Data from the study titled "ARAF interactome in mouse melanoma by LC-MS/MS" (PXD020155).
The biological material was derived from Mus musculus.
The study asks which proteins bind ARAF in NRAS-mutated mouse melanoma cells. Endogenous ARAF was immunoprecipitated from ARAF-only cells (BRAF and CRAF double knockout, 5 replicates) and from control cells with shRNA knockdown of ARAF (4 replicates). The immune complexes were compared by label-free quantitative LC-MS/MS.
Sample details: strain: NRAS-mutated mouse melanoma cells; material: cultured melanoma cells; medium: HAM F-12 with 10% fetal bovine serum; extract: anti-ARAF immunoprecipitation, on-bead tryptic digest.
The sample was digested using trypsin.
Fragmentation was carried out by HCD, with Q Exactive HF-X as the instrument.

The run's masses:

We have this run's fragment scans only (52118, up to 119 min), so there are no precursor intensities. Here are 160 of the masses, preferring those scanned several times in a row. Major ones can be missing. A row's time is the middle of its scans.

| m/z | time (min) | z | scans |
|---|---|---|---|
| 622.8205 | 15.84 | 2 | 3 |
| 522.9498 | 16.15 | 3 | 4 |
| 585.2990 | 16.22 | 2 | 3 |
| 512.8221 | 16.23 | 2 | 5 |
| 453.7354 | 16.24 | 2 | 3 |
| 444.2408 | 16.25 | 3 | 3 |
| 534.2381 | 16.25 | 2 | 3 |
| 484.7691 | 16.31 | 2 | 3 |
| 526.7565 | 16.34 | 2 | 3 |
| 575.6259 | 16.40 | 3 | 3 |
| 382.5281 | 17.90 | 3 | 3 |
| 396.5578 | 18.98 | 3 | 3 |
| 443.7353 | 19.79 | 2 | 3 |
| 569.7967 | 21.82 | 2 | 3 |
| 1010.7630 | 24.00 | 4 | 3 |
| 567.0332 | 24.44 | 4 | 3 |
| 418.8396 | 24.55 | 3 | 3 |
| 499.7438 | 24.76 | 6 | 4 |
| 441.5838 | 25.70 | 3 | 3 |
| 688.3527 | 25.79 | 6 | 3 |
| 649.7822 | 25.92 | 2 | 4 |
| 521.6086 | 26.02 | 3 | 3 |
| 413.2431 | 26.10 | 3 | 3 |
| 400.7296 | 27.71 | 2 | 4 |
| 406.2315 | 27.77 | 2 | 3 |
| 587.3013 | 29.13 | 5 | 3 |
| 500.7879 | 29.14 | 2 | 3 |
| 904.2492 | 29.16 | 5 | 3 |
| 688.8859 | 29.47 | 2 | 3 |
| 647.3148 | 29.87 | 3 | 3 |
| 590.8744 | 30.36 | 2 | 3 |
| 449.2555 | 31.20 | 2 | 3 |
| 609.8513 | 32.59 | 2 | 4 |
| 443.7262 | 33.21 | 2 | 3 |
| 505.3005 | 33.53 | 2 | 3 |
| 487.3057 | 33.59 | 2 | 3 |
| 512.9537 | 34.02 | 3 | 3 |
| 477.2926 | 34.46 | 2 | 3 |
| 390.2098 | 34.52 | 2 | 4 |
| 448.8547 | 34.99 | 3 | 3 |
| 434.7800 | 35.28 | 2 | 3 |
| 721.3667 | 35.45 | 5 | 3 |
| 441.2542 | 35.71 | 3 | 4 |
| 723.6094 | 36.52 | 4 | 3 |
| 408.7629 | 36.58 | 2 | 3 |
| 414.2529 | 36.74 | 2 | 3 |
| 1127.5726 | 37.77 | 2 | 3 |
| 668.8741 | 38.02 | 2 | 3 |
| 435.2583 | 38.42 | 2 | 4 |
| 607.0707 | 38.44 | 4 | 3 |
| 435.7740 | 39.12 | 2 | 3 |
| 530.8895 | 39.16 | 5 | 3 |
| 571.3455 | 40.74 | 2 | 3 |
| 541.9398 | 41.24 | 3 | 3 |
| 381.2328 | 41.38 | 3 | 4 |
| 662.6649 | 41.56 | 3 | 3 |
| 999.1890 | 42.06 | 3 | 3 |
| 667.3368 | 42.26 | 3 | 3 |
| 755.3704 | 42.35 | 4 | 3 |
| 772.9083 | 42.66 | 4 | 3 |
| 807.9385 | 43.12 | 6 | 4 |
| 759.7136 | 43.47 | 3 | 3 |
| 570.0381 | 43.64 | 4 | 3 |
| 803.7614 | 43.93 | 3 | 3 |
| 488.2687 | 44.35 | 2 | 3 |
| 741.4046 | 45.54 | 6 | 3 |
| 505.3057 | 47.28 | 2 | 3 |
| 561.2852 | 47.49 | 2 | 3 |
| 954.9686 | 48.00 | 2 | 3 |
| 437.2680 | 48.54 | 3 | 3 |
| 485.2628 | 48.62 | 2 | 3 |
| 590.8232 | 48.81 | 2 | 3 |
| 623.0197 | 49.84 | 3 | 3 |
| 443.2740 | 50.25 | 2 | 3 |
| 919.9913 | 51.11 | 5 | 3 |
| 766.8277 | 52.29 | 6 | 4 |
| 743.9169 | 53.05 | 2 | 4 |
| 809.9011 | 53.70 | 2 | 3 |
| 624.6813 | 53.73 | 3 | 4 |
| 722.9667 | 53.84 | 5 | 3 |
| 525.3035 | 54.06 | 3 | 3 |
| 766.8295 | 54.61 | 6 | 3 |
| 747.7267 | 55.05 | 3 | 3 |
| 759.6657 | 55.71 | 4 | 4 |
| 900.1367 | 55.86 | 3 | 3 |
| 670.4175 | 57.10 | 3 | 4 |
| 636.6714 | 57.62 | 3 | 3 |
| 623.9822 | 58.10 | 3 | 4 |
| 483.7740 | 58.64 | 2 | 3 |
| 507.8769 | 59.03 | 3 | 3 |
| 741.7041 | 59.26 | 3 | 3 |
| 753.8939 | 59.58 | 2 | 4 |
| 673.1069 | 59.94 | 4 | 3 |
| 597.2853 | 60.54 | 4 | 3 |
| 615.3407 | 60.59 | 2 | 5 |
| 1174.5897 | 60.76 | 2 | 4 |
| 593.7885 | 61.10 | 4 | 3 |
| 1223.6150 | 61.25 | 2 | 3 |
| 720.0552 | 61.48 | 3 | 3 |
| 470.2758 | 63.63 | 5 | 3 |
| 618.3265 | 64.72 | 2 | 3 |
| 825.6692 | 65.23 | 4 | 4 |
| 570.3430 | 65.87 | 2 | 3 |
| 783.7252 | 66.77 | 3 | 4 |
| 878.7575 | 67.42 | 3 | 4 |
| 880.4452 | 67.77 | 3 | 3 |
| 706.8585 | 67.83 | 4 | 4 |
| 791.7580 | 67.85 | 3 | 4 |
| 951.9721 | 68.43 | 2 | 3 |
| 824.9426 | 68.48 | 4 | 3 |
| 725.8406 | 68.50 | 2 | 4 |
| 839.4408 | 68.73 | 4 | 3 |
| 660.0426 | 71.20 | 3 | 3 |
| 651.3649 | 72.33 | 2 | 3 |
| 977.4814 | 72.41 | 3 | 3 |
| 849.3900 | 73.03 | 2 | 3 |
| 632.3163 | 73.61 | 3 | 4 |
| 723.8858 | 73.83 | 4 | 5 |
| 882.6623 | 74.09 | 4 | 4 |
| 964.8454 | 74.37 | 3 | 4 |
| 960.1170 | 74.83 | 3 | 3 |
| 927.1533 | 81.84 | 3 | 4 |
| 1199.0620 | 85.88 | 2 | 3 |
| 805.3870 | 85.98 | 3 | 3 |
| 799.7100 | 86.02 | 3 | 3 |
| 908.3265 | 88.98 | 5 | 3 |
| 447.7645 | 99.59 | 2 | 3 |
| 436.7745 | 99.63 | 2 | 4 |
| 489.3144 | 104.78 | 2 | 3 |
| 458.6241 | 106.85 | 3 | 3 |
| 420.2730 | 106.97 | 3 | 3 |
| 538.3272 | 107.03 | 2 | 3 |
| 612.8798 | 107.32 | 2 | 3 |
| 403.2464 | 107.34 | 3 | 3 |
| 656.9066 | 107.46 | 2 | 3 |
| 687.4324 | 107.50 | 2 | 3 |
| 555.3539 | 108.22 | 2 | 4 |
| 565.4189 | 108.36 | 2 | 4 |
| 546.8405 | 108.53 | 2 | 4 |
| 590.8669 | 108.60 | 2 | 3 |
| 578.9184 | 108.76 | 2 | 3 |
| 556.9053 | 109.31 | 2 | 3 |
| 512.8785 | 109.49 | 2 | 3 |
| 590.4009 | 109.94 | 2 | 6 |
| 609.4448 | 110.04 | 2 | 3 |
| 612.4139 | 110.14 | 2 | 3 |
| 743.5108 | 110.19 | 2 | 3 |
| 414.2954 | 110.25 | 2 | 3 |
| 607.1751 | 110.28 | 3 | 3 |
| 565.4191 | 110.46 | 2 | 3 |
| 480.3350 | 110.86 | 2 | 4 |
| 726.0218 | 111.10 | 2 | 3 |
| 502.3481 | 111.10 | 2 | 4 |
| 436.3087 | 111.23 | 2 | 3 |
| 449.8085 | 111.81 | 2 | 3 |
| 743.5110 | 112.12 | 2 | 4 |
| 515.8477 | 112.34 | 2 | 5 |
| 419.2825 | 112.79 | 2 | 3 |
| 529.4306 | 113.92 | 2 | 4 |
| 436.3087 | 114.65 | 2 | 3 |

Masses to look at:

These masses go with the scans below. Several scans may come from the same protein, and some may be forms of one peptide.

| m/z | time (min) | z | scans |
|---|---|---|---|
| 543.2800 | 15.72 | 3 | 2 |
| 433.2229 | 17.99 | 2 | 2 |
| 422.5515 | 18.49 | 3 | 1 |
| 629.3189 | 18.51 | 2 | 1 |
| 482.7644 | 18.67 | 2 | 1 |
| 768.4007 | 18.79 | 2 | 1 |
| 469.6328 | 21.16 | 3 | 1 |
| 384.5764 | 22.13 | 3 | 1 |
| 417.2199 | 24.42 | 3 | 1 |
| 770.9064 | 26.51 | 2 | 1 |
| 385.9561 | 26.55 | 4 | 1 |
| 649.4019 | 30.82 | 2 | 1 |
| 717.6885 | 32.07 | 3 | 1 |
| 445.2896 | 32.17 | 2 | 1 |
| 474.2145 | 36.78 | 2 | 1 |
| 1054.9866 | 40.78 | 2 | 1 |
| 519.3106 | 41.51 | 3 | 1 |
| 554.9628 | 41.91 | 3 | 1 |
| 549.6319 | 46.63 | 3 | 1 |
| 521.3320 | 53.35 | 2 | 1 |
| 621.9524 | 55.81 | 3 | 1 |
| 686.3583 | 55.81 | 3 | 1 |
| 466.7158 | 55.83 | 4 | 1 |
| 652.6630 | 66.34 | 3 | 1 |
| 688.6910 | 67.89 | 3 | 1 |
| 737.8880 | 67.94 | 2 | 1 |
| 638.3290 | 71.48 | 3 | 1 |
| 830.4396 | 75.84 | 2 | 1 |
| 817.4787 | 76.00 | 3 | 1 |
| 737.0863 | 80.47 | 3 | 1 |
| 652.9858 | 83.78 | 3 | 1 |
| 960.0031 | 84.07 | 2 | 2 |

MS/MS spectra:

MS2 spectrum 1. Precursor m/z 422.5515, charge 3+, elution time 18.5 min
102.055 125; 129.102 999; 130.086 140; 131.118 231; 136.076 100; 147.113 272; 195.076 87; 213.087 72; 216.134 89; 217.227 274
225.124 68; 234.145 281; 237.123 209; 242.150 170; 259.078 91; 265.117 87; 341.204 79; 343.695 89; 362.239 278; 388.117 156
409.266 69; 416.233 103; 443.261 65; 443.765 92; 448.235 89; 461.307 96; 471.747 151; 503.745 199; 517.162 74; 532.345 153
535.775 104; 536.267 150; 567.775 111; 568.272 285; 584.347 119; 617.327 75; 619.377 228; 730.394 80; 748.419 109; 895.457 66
Potential peptides:
* LQEM(+15.99)ESAVKSK (confident, 99%)
Protein: Myosin-9 (Myh9, Q8VDD5)
Fragment matches:
129.102	y1-H2O
568.272	y10-NH3++
234.145	y2
362.239	y3
147.113	y1
619.377	y6
503.745	y9-H2O++
242.150	b2
532.345	y5
130.086	y1-NH3
102.055	imm(E)
567.775	y10-H2O++
748.419	y7
416.233	y8-CH4SO++
461.307	y4
448.235	y8++
216.134	y2-H2O
225.124	b2-NH3
895.457	y8

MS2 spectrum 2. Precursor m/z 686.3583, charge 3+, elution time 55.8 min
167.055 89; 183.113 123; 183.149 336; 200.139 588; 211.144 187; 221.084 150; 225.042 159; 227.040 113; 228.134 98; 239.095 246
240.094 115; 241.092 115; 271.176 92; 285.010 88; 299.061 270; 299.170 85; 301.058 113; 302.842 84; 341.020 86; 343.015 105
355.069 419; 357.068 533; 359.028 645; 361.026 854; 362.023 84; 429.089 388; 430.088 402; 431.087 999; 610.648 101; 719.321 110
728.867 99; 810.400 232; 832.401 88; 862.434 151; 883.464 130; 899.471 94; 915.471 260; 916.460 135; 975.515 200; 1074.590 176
Potential peptides:
* NLPIYSEEIVEM(+15.99)YKGKK (probable, 90%)
Protein: Myosin-9 (Myh9, Q8VDD5)
Fragment matches:
200.139	a2
915.471	y15++
810.400	y13++
610.648	y15+++
728.867	y12++
228.134	b2
899.471	y7

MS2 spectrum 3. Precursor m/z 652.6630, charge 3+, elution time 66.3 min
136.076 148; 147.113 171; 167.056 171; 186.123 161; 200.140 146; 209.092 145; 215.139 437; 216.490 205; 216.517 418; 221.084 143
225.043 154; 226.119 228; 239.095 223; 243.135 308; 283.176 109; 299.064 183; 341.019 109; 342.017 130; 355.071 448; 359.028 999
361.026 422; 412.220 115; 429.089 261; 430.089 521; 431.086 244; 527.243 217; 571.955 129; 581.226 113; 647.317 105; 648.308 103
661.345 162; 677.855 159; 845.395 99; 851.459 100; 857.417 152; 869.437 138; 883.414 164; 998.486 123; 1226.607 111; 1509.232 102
Potential peptides:
* LEMDLKDLEAHIDTANK (confident, 99%)
Protein: Myosin-9 (Myh9, Q8VDD5)
Fragment matches:
215.139	a2
243.135	b2
147.113	y1
661.345	y6
677.855	y12++
857.417	y15++
869.437	y8
998.486	y9
1226.607	y11
648.308	b11++
845.395	b7

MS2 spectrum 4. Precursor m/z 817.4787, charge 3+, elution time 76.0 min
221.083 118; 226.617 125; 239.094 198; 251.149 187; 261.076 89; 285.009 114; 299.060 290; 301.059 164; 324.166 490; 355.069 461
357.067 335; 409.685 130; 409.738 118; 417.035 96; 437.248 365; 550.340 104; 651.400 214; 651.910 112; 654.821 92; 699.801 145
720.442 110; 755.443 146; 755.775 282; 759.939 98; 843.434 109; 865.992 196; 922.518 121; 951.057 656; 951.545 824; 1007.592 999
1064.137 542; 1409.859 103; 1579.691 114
Potential peptides:
* VSHLLGINVTDFTRGILTPRIK (possible, 60%)
Protein: Myosin-9 (Myh9, Q8VDD5), if the peptide is right
Fragment matches:
1007.592	y18++
951.057	y17++
1064.137	y19++
324.166	b3
437.248	b4
755.775	y20+++ isotope
651.400	y11++
865.992	y15++
251.149	HL internal
755.443	y20+++
720.442	b7
550.340	b5

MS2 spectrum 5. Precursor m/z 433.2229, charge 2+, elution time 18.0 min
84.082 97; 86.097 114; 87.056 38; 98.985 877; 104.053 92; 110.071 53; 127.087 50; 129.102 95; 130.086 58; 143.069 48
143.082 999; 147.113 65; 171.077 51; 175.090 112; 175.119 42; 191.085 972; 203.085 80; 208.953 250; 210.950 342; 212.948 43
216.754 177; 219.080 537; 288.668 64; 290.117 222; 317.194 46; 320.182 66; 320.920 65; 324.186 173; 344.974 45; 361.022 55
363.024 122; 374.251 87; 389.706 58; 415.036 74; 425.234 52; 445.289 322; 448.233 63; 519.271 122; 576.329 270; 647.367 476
Potential peptides:
* SMAMAARK (confident, 99%)
Protein: Myosin-9 (Myh9, Q8VDD5)
Fragment matches:
143.082	AA internal
191.085	a2
219.080	b2
647.367	y6
445.289	y4
576.329	y5
290.117	b3
324.186	y6++
175.090	MA-CO internal
84.082	imm(K-NH3)
129.102	y1-H2O
104.053	imm(M)
374.251	y3
203.085	MA internal
147.113	y1
288.668	y5++
130.086	y1-NH3
389.706	y7++

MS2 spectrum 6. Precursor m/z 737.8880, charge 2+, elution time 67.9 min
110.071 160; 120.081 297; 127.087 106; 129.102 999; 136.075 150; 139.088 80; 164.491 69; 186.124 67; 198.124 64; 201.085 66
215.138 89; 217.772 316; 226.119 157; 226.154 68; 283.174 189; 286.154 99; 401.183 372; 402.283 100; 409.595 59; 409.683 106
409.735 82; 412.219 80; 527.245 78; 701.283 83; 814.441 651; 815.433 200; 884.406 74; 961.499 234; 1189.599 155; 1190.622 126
Potential peptides:
* VWDLFPEADKVR (probable, 90%)
Protein: Eukaryotic translation initiation factor 3 subunit C (Eif3c, Q8R1B4)
Fragment matches:
814.441	y7
401.183	b3
120.081	imm(F)
961.499	y8
1189.599	y10
402.283	y3
286.154	b2

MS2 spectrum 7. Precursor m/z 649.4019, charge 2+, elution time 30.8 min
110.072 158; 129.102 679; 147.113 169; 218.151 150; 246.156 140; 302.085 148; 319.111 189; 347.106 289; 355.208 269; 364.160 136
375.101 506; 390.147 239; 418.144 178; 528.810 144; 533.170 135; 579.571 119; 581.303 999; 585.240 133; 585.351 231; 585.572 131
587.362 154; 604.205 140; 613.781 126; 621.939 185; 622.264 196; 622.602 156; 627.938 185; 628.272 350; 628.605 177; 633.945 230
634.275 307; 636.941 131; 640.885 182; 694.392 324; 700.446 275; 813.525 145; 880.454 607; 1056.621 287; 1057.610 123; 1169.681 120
Potential peptides:
* KLNEILQVRGK (confident, 99%)
Protein: Eukaryotic translation initiation factor 3 subunit C (Eif3c, Q8R1B4)
Fragment matches:
129.102	y1-H2O
1056.621	y9
700.446	y6
585.351	y10++
640.885	precursor-NH3++
147.113	y1
587.362	y5
813.525	y7
528.810	y9++
1169.681	y10

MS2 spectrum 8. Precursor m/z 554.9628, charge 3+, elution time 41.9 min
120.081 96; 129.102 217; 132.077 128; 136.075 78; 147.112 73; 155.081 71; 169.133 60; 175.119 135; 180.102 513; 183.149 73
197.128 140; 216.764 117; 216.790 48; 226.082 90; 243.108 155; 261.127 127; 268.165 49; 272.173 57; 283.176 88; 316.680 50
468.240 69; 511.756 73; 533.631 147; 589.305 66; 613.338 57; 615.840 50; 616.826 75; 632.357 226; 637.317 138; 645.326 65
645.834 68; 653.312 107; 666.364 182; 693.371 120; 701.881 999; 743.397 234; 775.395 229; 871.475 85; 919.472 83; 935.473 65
Potential peptides:
* LM(+15.99)ATLRNTNPNFVR (probable, 90%)
Protein: Myosin-9 (Myh9, Q8VDD5) (or a close relative)
Fragment matches:
701.881	y12++
743.397	y13-CH4SO++
775.395	y13++
632.357	y5
666.364	y11++
533.631	precursor-CH4SO+++
197.128	b2-CH4SO
175.119	y1
261.127	b2
693.371	y12-NH3++
120.081	imm(F)
615.840	y10++
316.680	y5++
268.165	b3-CH4SO

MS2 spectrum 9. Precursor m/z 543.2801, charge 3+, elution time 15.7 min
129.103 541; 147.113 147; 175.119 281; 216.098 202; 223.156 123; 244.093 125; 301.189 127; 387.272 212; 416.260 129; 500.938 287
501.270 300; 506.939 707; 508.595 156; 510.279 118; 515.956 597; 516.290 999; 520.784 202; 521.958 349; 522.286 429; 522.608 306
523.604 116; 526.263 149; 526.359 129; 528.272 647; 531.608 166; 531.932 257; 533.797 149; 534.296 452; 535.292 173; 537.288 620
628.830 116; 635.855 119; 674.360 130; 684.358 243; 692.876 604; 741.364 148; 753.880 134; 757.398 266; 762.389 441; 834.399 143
Potential peptides:
* NENARQQLERQNK (confident, 99%)
Protein: Myosin-9 (Myh9, Q8VDD5)
Fragment matches:
692.876	y11++
129.103	y1-H2O
522.286	y8++
757.398	y12++
684.358	y11-NH3++
216.098	a2
741.364	b12++
147.113	y1
674.360	y5
244.093	b2
635.855	y10++

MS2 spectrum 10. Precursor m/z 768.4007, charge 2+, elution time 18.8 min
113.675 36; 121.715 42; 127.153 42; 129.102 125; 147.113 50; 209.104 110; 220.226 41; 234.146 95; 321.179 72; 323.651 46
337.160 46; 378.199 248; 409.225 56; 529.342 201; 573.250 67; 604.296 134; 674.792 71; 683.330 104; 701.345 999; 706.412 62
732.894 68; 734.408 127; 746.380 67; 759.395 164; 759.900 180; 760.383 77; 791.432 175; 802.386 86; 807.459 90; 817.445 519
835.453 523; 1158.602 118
Potential peptides:
* AHQRQLTPPEGSSK (confident, 99%)
Protein: Eukaryotic translation initiation factor 3 subunit C (Eif3c, Q8R1B4)
Fragment matches:
701.345	y7
835.453	b7
817.445	b7-H2O
378.199	y4
759.900	precursor-NH3++
759.395	precursor-H2O++
604.296	y6
734.408	b6
129.102	y1-H2O
1158.602	b10
209.104	b2
683.330	y7-H2O
234.146	y2
807.459	a7
802.386	y8
321.179	y3
732.894	y13++
706.412	a6
409.225	b7-H2O++
147.113	y1
337.160	b3

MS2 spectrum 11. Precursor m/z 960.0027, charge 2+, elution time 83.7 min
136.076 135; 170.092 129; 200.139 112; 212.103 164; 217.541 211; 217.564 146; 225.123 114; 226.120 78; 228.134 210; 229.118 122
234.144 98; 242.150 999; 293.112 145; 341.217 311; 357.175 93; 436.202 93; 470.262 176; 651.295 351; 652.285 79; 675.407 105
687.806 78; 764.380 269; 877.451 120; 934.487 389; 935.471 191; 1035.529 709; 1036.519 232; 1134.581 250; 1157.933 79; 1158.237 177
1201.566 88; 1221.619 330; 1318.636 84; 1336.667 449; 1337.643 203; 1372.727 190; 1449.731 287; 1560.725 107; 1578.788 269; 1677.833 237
Potential peptides:
* LQVELDSVTGLLSQSDSK (confident, 99%)
Protein: Myosin-9 (Myh9, Q8VDD5)
Fragment matches:
242.150	b2
1035.529	y10
1336.667	y13
934.487	y9
651.295	y6
1221.619	y12
341.217	b3
1449.731	y14
764.380	y7
1578.788	y15
1134.581	y11
1677.833	y16
228.134	QV internal
470.262	b4
229.118	VE internal
877.451	y8
225.123	b2-NH3
200.139	QV-CO internal
234.144	y2
436.202	y4
357.175	QVE internal
1318.636	y13-H2O

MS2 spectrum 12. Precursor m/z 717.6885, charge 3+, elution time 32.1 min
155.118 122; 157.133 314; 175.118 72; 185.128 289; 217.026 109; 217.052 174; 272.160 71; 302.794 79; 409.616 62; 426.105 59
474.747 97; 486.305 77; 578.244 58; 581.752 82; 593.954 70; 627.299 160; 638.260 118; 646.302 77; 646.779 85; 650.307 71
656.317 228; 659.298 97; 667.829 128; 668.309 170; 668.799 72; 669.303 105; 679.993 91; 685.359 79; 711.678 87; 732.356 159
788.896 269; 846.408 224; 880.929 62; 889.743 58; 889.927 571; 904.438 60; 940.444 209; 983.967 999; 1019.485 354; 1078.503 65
Potential peptides:
* LASTSDIEEKENRESSSLR (confident, 99%)
Protein: Protein phosphatase 1 regulatory subunit 12A (Ppp1r12a, Q9DBR7)
Fragment matches:
983.967	y17++
889.927	y15++
1019.485	y18++
157.133	a2
185.128	b2
788.896	y13++
656.317	y17+++
846.408	y14++
940.444	y16++
627.299	y16+++
732.356	y12++
667.829	y11++
474.747	y8++
679.993	y18+++
711.678	precursor-H2O+++
175.118	y1
650.307	b12-H2O++
272.160	b3
880.929	y15-H2O++

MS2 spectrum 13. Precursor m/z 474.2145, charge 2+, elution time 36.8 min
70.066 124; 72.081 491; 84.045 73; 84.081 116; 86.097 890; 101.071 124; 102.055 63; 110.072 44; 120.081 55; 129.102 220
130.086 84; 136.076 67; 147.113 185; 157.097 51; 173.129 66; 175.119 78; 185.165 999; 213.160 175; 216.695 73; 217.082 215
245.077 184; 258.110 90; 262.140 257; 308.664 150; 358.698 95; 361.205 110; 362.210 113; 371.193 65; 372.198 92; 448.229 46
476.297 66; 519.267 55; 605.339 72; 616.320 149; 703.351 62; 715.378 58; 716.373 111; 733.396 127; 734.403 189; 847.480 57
Potential peptides:
* DESPASWR (confident, 99%)
Protein: Protein phosphatase 1 regulatory subunit 12A (Ppp1r12a, Q9DBR7)
Fragment matches:
217.082	a2
245.077	b2
308.664	y5++
616.320	y5
70.066	imm(P)
175.119	y1
84.045	imm(E-H2O)
102.055	imm(E)
703.351	y6
519.267	y4
448.229	y3

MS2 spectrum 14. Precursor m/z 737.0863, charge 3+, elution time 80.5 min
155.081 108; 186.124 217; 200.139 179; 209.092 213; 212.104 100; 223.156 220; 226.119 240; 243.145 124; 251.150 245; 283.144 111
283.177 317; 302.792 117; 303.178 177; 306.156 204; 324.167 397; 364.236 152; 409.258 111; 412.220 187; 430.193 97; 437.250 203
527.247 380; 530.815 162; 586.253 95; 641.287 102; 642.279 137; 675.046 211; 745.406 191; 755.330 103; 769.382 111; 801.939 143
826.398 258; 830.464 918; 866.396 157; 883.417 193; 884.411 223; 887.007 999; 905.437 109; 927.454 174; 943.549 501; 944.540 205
Potential peptides:
* VSHLLGINVTDFTRGILTPR (probable, 90%)
Protein: Myosin-9 (Myh9, Q8VDD5)
Fragment matches:
887.007	y16++
830.464	y15++
943.549	y17++
324.167	b3
251.150	HL internal
223.156	HL-CO internal
306.156	b3-H2O
437.250	b4
745.406	y13++
530.815	y9++
364.236	HLL internal
801.939	y14++
409.258	a4
430.193	NVTD internal

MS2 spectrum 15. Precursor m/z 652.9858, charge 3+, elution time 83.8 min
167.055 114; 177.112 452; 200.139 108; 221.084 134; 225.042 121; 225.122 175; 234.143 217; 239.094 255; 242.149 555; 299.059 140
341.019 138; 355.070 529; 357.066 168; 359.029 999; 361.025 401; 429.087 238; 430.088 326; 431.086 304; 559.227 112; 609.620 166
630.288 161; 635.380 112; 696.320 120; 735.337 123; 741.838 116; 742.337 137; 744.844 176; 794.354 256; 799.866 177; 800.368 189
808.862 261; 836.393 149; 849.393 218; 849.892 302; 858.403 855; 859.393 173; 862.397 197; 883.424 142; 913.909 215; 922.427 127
Potential peptides: not identified

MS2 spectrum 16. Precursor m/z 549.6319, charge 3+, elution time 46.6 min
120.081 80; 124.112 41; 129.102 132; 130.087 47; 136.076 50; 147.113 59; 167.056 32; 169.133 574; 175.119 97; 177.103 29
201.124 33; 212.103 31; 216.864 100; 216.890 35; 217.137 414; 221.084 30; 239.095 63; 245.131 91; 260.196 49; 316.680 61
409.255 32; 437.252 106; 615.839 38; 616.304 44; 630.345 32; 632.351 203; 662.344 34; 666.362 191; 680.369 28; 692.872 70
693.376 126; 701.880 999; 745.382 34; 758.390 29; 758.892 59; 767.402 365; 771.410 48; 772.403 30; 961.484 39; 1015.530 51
Against scan 8, the neutral mass is about 15.99 Da lighter. Recurring here: that scan's y1, y5, y5++, y10++, y11++ and y12++. Shifted by that mass, divided by the ion's charge: that scan's b2 to 245.131, y13++ to 767.402.
Potential peptides:
* LMATLRNTNPNFVR (confident, 99%)
Protein: Myosin-9 (Myh9, Q8VDD5) (or a close relative)
Fragment matches:
701.880	y12++
217.137	a2
767.402	y13++
632.351	y5
666.362	y11++
175.119	y1
245.131	b2
120.081	imm(F)
692.872	y12-H2O++
316.680	y5++
758.892	y13-NH3++
1015.530	b9
961.484	y8
615.839	y10++
212.103	NP internal
758.390	y13-H2O++

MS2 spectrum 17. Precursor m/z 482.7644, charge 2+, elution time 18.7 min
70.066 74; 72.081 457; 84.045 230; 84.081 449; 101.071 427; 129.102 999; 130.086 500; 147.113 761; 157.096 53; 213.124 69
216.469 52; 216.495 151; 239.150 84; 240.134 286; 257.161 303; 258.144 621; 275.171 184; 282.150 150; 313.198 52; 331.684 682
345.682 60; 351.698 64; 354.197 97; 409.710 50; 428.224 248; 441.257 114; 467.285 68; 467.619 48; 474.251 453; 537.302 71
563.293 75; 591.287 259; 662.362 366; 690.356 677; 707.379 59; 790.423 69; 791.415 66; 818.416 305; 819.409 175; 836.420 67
Potential peptides:
* VGRDYVQK (confident, 99%)
Protein: Myosin-9 (Myh9, Q8VDD5) (or a close relative)
Fragment matches:
129.102	a2
147.113	y1
690.356	b6
258.144	y2-NH3
130.086	y1-NH3
72.081	imm(V)
474.251	precursor-NH3++
84.081	imm(K-NH3)
101.071	imm(Q)
662.362	a6
818.416	b7
257.161	y2-H2O
591.287	b5
428.224	b4
84.045	imm(Q-NH3)
275.171	y2
563.293	a5
537.302	y4
790.423	y6-H2O
345.682	b6++
157.096	b2
313.198	b3
409.710	b7++

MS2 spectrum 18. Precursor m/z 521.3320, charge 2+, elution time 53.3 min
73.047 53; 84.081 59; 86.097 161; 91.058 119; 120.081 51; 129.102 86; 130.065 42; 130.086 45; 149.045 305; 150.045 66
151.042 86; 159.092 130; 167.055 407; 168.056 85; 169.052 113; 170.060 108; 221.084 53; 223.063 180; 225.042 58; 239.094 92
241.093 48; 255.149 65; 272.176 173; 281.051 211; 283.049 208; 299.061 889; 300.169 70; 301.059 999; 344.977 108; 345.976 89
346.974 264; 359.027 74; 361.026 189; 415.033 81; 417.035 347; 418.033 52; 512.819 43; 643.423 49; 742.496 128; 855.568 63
Potential peptides:
* WLVLRINK (probable, 90%)
Protein: Myosin-9 (Myh9, Q8VDD5)
Fragment matches:
272.176	a2
86.097	imm(L/I)
159.092	imm(W)
742.496	y6
129.102	y1-H2O
300.169	b2
855.568	y7
84.081	imm(K-NH3)
643.423	y5
130.086	y1-NH3
512.819	precursor-NH3++

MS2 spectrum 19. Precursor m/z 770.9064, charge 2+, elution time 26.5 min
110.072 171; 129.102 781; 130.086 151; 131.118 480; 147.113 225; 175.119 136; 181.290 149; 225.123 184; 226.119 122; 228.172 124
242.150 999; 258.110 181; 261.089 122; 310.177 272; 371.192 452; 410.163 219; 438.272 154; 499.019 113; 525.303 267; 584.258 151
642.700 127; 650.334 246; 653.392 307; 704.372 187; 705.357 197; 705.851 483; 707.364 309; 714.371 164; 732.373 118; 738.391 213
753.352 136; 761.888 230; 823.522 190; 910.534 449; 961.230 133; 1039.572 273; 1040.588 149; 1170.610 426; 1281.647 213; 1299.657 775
Against scan 1, the neutral mass is about 275.17 Da heavier. The peaks in common include scan 1's b2 and y1. Shifted by that mass: scan 1's y8 to 1170.610 (y10 here).
Potential peptides:
* LQEMESAVKSKYK (confident, 99%)
Protein: Myosin-9 (Myh9, Q8VDD5)
Fragment matches:
242.150	b2
129.102	y1-H2O
1299.657	y11
705.851	y12-NH3++
371.192	b3
910.534	y8
1170.610	y10
653.392	y5
1039.572	y9
310.177	y2
525.303	y4
650.334	y11++
147.113	y1
1281.647	y11-H2O
705.357	y12-H2O++
225.123	b2-NH3
258.110	QE internal
714.371	y12++
438.272	y3
130.086	y1-NH3
228.172	VK internal
261.089	EM internal

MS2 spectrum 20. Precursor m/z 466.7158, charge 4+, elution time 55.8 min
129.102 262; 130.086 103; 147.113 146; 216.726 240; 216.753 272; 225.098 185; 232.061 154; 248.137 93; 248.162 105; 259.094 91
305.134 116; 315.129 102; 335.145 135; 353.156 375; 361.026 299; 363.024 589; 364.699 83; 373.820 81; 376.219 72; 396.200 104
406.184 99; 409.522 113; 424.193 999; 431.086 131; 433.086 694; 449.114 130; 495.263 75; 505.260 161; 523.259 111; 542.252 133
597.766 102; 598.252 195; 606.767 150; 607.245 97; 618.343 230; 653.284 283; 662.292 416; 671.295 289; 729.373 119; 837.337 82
Potential peptides:
* HSQAVEELADQLEQTK plus a calcium ion in place of two protons (+37.947 Da), site not determined (probable, 90%)
Protein: Myosin-9 (Myh9, Q8VDD5)
Fragment matches:
424.193	b4
662.292	y11-H2O++
353.156	b3
671.295	y11++
129.102	y1-H2O
618.343	y5
225.098	b2
505.260	y4
606.767	y10++
147.113	y1
335.145	b3-H2O
542.252	y9++
729.373	y6-NH3
523.259	b5
248.162	y2
396.200	a4
130.086	y1-NH3
597.766	y10-H2O++
406.184	b4-H2O
259.094	EE internal
364.699	y6-H2O++
495.263	a5
376.219	y3

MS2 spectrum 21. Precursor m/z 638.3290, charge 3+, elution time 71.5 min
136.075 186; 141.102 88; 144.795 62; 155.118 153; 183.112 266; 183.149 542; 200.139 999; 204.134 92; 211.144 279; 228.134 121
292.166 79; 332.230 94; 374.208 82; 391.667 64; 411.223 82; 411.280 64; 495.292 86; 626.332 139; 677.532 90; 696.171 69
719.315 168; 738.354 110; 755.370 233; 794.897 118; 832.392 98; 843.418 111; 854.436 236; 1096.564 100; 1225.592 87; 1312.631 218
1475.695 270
Relative to scan 2, the neutral mass is about 144.09 Da lighter. Recurring here: that scan's b2. Moved by the same mass, divided by the ion's charge: scan 2's y7 to 755.370 (y6 here), y13++ to 738.354 (y12++ here), y15++ to 843.418 (y14++ here).
Potential peptides:
* NLPIYSEEIVEMYKGK (confident, 99%)
Protein: Myosin-9 (Myh9, Q8VDD5)
Fragment matches:
200.139	a2
183.149	LP-CO internal
211.144	LP internal
1475.695	y12
854.436	y7
755.370	y6
1312.631	y11
136.075	imm(Y)
719.315	PIYSEE internal
626.332	y5
228.134	b2
794.897	y13++
843.418	y14++
738.354	y12++
1096.564	y9
332.230	y3
204.134	y2
1225.592	y10
495.292	y4
374.208	PIY internal
292.166	YK internal

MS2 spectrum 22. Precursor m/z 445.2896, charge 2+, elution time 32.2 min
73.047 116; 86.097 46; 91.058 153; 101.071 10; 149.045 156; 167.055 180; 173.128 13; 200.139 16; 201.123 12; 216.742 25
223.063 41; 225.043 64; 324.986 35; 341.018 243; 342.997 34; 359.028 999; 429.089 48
Potential peptides:
* LSLSTKLK (possible, 60%)
Protein: Myosin-9 (Myh9, Q8VDD5), if the peptide is right
Fragment matches:
86.097	imm(L/I)
173.128	a2
201.123	b2

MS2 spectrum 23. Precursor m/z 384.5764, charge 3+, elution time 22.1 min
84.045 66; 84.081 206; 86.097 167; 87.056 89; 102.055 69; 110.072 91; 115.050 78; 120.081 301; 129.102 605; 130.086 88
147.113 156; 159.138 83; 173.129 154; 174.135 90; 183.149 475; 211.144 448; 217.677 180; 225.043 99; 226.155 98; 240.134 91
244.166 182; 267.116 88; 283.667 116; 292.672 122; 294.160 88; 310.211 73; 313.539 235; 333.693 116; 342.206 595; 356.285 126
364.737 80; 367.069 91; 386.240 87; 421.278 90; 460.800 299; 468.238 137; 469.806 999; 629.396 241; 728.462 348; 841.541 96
Potential peptides:
* GGVPLVKEKPK (confident, 99%)
Protein: Eukaryotic translation initiation factor 3 subunit C (Eif3c, Q8R1B4)
Fragment matches:
469.806	y8++
129.102	y1-H2O
728.462	y6
460.800	y8-H2O++
629.396	y5
313.539	y8+++
84.081	imm(K-NH3)
244.166	y2
86.097	imm(L/I)
147.113	y1
226.155	y2-H2O
841.541	y7
421.278	y7++
87.056	a2
130.086	y1-NH3
386.240	KEK internal
364.737	y6++
115.050	b2
310.211	VPL internal
102.055	imm(E)
84.045	imm(E-H2O)

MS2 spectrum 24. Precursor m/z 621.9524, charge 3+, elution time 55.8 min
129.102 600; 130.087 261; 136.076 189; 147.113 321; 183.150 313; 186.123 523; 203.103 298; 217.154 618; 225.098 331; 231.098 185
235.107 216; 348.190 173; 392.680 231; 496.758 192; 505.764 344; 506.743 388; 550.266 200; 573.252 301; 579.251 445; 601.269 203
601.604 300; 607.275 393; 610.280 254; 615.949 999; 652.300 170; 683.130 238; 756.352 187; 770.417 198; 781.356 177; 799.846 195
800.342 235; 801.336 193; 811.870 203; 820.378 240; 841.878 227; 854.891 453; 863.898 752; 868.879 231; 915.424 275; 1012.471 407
Potential peptides:
* HSQAVEELADQLEQTK and a calcium ion in place of two protons (+37.947 Da), position not fixed by the fragments (unlikely, 35%)
Protein: Myosin-9 (Myh9, Q8VDD5), if the peptide is right
Fragment matches:
615.949	precursor-H2O+++
863.898	y15++
129.102	y1-H2O
854.891	y15-H2O++
225.098	b2
147.113	y1
130.087	y1-NH3
820.378	y14++
800.342	b14-NH3++
392.680	y6++
811.870	y14-NH3++
799.846	b14-H2O++
756.352	y13++
781.356	b7
652.300	b6

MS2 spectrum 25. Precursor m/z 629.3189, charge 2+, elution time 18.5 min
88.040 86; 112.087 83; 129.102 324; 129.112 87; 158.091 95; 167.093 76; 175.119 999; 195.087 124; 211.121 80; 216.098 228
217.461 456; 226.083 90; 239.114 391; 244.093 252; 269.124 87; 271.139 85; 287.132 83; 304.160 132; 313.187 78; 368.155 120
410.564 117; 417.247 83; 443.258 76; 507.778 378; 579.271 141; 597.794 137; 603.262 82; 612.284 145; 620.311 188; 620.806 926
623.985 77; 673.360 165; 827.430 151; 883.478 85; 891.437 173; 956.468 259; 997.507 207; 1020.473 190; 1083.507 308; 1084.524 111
Against scan 9, the neutral mass is about 370.20 Da lighter. Recurring here: that scan's b2. Moved by the same mass, divided by the ion's charge: that scan's y5 to 304.160 (y2 here), y11++ to 507.778 (y8++ here).
Potential peptides:
* NENARQQLER (confident, 99%)
Protein: Myosin-9 (Myh9, Q8VDD5)
Fragment matches:
175.119	y1
620.806	precursor-NH3++
507.778	y8++
1083.507	b9
244.093	b2
216.098	a2
997.507	y8-NH3
620.311	precursor-H2O++
673.360	y5
304.160	y2
158.091	y1-NH3
226.083	b2-H2O
129.112	imm(R)
883.478	y7-NH3
112.087	imm(R-NH3)
287.132	y2-NH3
417.247	y3

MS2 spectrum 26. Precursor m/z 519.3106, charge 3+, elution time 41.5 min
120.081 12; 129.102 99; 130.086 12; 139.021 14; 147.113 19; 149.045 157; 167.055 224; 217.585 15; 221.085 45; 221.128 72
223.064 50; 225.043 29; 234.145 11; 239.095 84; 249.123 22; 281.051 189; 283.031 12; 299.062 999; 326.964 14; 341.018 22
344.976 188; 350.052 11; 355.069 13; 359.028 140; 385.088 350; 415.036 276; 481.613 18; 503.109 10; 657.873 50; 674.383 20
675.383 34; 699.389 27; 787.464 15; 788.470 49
Potential peptides:
* LKDENGALIRVISK (possible, 60%)
Protein: Protein phosphatase 1 regulatory subunit 12A (Ppp1r12a, Q9DBR7) (or a close relative), if the peptide is right
Fragment matches:
129.102	y1-H2O
657.873	y12++
147.113	y1
481.613	y13+++
130.086	y1-NH3
234.145	y2

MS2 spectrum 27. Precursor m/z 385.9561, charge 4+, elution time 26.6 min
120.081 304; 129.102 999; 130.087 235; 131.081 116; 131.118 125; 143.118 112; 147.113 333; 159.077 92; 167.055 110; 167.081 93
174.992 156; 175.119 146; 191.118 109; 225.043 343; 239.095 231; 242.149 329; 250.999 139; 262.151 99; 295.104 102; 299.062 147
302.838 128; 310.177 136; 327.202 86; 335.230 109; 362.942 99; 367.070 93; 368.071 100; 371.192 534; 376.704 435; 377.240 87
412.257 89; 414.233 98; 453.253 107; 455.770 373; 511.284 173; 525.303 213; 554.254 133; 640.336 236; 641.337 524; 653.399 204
The same neutral mass as scan 19, in a different charge state and at about the same time. The peaks in common include scan 19's b2, b3, y1, y2, y4 and y5.
Potential peptides:
* LQEMESAVKSKYK (confident, 99%)
Protein: Myosin-9 (Myh9, Q8VDD5)
Fragment matches:
129.102	y1-H2O
371.192	b3
641.337	y11-H2O++
455.770	y8++
147.113	y1
242.149	b2
130.087	y1-NH3
525.303	y4
653.399	y5
511.284	y9-H2O++
310.177	y2
412.257	y7++
327.202	y5++

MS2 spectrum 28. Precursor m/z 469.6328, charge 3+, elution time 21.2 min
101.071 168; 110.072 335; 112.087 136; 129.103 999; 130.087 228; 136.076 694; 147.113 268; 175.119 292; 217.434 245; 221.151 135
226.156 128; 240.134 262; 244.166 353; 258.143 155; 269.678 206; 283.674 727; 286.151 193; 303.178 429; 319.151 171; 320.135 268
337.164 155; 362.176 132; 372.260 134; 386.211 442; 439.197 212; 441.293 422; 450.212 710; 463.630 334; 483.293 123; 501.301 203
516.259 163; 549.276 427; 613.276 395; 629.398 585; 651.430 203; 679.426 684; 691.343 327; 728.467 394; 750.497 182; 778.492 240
Against scan 23, this peptide measures about 255.17 Da heavier. The peaks in common include that scan's y1, y2, y5 and y6.
Potential peptides:
* VRGGVPLVKEKPK (confident, 99%)
Protein: Eukaryotic translation initiation factor 3 subunit C (Eif3c, Q8R1B4)
Fragment matches:
129.103	y1-H2O
283.674	b6++
679.426	b7
629.398	y5
728.467	y6
244.166	y2
463.630	precursor-H2O+++
147.113	y1
778.492	b8
130.087	y1-NH3
651.430	a7
501.301	y4
750.497	a8
112.087	imm(R-NH3)
372.260	y3
226.156	y2-H2O
483.293	y4-H2O

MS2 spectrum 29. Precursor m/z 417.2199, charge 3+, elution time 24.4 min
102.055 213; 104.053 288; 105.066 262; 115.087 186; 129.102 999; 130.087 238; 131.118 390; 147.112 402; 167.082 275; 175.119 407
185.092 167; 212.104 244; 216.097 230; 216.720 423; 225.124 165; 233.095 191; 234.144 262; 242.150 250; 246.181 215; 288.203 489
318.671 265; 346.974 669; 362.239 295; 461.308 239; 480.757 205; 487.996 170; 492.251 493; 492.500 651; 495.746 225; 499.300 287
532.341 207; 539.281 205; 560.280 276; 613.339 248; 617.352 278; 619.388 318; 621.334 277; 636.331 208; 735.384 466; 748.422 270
Compared with scan 1, this peptide measures about 15.99 Da lighter. The peaks in common include scan 1's b2, y1, y2, y3, y4, y5 and y7.
Potential peptides:
* LQEMESAVKSK (confident, 99%)
Protein: Myosin-9 (Myh9, Q8VDD5)
Fragment matches:
129.102	y1-H2O
147.112	y1
362.239	y3
104.053	imm(M)
748.422	y7
234.144	y2
242.150	b2
461.308	y4
130.087	y1-NH3
495.746	y9-H2O++
102.055	imm(E)
532.341	y5
225.124	b2-NH3
Probable co-eluting peptide: TRIQNPSAYAK [z=3] - b4 499.300, y5 539.281, b5 613.339, y6 636.331

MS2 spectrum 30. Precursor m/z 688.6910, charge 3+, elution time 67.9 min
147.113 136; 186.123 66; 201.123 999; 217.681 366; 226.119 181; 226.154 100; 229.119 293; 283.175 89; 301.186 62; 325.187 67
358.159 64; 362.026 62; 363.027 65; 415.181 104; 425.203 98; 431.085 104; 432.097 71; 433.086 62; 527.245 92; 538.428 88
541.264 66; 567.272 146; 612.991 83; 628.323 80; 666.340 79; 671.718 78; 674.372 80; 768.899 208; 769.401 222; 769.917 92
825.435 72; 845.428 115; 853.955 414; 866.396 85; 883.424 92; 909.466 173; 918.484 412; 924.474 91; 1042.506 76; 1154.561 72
Potential peptides:
* DLEGLSQRLEEKVAAYDK (probable, 90%)
Protein: Myosin-9 (Myh9, Q8VDD5)
Fragment matches:
201.123	a2
853.955	y15++
918.484	y16++
229.119	b2
769.401	y13++ isotope
768.899	y13++
909.466	y16-H2O++
567.272	y5
147.113	y1
845.428	y15-NH3++
415.181	b4
425.203	y3
666.340	y6
825.435	y14++
358.159	b3

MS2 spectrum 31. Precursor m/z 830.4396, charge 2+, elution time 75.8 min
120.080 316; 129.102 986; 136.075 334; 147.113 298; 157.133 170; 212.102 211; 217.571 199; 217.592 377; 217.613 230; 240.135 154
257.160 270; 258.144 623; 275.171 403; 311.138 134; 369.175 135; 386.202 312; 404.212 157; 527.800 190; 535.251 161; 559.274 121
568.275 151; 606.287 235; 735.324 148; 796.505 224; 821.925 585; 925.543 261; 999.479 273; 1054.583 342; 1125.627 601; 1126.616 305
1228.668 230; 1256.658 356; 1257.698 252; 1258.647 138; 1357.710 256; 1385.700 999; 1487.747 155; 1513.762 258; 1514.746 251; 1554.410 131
Potential peptides:
* ALSLARALEEAMEQK (confident, 99%)
Protein: Myosin-9 (Myh9, Q8VDD5)
Fragment matches:
1385.700	b13
129.102	y1-H2O
258.144	y2-NH3
1125.627	b11
821.925	precursor-NH3++
275.171	y2
1256.658	b12
1054.583	b10
386.202	y3-H2O
147.113	y1
257.160	y2-H2O
925.543	b9
1513.762	b14
1357.710	a13
606.287	y5
1228.668	a12
796.505	b8
527.800	b10++
157.133	a2
535.251	y4
404.212	y3
735.324	y6

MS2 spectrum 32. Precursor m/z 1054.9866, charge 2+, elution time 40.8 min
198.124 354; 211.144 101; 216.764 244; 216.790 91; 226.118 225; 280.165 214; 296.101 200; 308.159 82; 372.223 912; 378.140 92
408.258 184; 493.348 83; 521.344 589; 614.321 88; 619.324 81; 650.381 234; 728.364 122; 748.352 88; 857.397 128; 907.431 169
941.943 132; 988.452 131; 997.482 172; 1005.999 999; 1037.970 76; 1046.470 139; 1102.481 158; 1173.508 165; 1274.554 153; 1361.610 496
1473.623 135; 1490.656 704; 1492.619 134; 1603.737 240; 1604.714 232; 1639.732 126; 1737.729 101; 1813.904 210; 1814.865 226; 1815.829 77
Potential peptides:
* KS(+79.97)PLIESTANMENNQPQK (likely, 65%)
Protein: Protein phosphatase 1 regulatory subunit 12A (Ppp1r12a, Q9DBR7), if the peptide is right
Fragment matches:
1005.999	precursor-H3PO4++
372.223	y3
1490.656	y13
521.344	b5-H3PO4
1361.610	y12
198.124	b2-H3PO4
1603.737	y14
650.381	b6-H3PO4
226.118	QP internal
1813.904	y16
296.101	b2
408.258	b4-H3PO4
907.431	y16++
1173.508	y10
1102.481	y9
1274.554	y11
1046.470	precursor-NH3++
1473.623	y13-NH3
941.943	y17-H3PO4++
988.452	y8
857.397	y7
728.364	y6
1737.729	b15
211.144	PL internal
378.140	S(+79.97)PL internal
614.321	y5
748.352	b6
619.324	b5

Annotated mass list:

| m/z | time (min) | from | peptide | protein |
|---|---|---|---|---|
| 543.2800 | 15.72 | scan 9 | NENARQQLERQNK | Myh9 |
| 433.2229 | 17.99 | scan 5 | SMAMAARK | Myh9 |
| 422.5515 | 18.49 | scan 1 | LQEM(+15.99)ESAVKSK | Myh9 |
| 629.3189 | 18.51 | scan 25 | NENARQQLER | Myh9 |
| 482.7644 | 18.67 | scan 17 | VGRDYVQK | Myh9 (or a close relative) |
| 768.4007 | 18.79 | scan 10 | AHQRQLTPPEGSSK | Eif3c |
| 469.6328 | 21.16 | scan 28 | VRGGVPLVKEKPK | Eif3c |
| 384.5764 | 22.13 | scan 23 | GGVPLVKEKPK | Eif3c |
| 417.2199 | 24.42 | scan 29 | LQEMESAVKSK | Myh9 |
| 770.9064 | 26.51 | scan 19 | LQEMESAVKSKYK | Myh9 |
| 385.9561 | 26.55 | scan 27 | LQEMESAVKSKYK | Myh9 |
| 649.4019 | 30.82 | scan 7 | KLNEILQVRGK | Eif3c |
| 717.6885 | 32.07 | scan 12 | LASTSDIEEKENRESSSLR | Ppp1r12a |
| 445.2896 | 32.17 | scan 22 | LSLSTKLK (uncertain) | Myh9, if the peptide is right |
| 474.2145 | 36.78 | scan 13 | DESPASWR | Ppp1r12a |
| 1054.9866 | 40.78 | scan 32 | KS(+79.97)PLIESTANMENNQPQK (uncertain) | Ppp1r12a, if the peptide is right |
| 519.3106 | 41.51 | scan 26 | LKDENGALIRVISK (uncertain) | Ppp1r12a (or a close relative), if the peptide is right |
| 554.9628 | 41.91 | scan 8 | LM(+15.99)ATLRNTNPNFVR | Myh9 (or a close relative) |
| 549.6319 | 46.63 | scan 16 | LMATLRNTNPNFVR | Myh9 (or a close relative) |
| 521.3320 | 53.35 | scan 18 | WLVLRINK | Myh9 |
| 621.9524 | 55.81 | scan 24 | HSQAVEELADQLEQTK and a calcium ion in place of two protons (+37.947 Da), position not fixed by the fragments (only a guess) | Myh9, if the peptide is right |
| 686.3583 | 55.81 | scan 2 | NLPIYSEEIVEM(+15.99)YKGKK | Myh9 |
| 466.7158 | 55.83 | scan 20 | HSQAVEELADQLEQTK with a calcium ion in place of two protons (+37.947 Da) (unlocalised) | Myh9 |
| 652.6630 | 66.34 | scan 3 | LEMDLKDLEAHIDTANK | Myh9 |
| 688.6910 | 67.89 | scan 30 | DLEGLSQRLEEKVAAYDK | Myh9 |
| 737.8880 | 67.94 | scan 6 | VWDLFPEADKVR | Eif3c |
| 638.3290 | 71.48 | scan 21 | NLPIYSEEIVEMYKGK | Myh9 |
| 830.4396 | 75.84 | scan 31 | ALSLARALEEAMEQK | Myh9 |
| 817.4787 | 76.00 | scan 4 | VSHLLGINVTDFTRGILTPRIK (uncertain) | Myh9, if the peptide is right |
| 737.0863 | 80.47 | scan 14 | VSHLLGINVTDFTRGILTPR | Myh9 |
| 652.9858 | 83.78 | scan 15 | unknown | - |
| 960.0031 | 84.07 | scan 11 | LQVELDSVTGLLSQSDSK | Myh9 |

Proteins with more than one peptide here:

- Scans 1, 2, 3, 5, 8, 9, 11, 14, 16, 17, 18, 19, 20, 21, 25, 27, 29, 30 and 31: 16 peptides of Myosin-9 (Myh9, Q8VDD5). These scans cover residues 126-142, 374-393, 396-403, 428-435, 657-670, 1194-1209, 1278-1295, 1393-1410, 1478-1492, 1606-1613, 1615-1631, 1776-1788 and 1794-1806 of its 1960 residues. 2 of the peptides could also come from a close relative. Scans 4, 22 and 24 may belong here too.
- Scans 6, 7, 10, 23 and 28: 5 peptides of Eukaryotic translation initiation factor 3 subunit C (Eif3c, Q8R1B4). These scans cover residues 302-314, 330-340, 516-529 and 763-774 of its 911 residues.
- Scans 12 and 13: 2 peptides of Protein phosphatase 1 regulatory subunit 12A (Ppp1r12a, Q9DBR7). These scans cover residues 430-437 and 505-523 of its 1029 residues. Scans 26 and 32 may belong here too.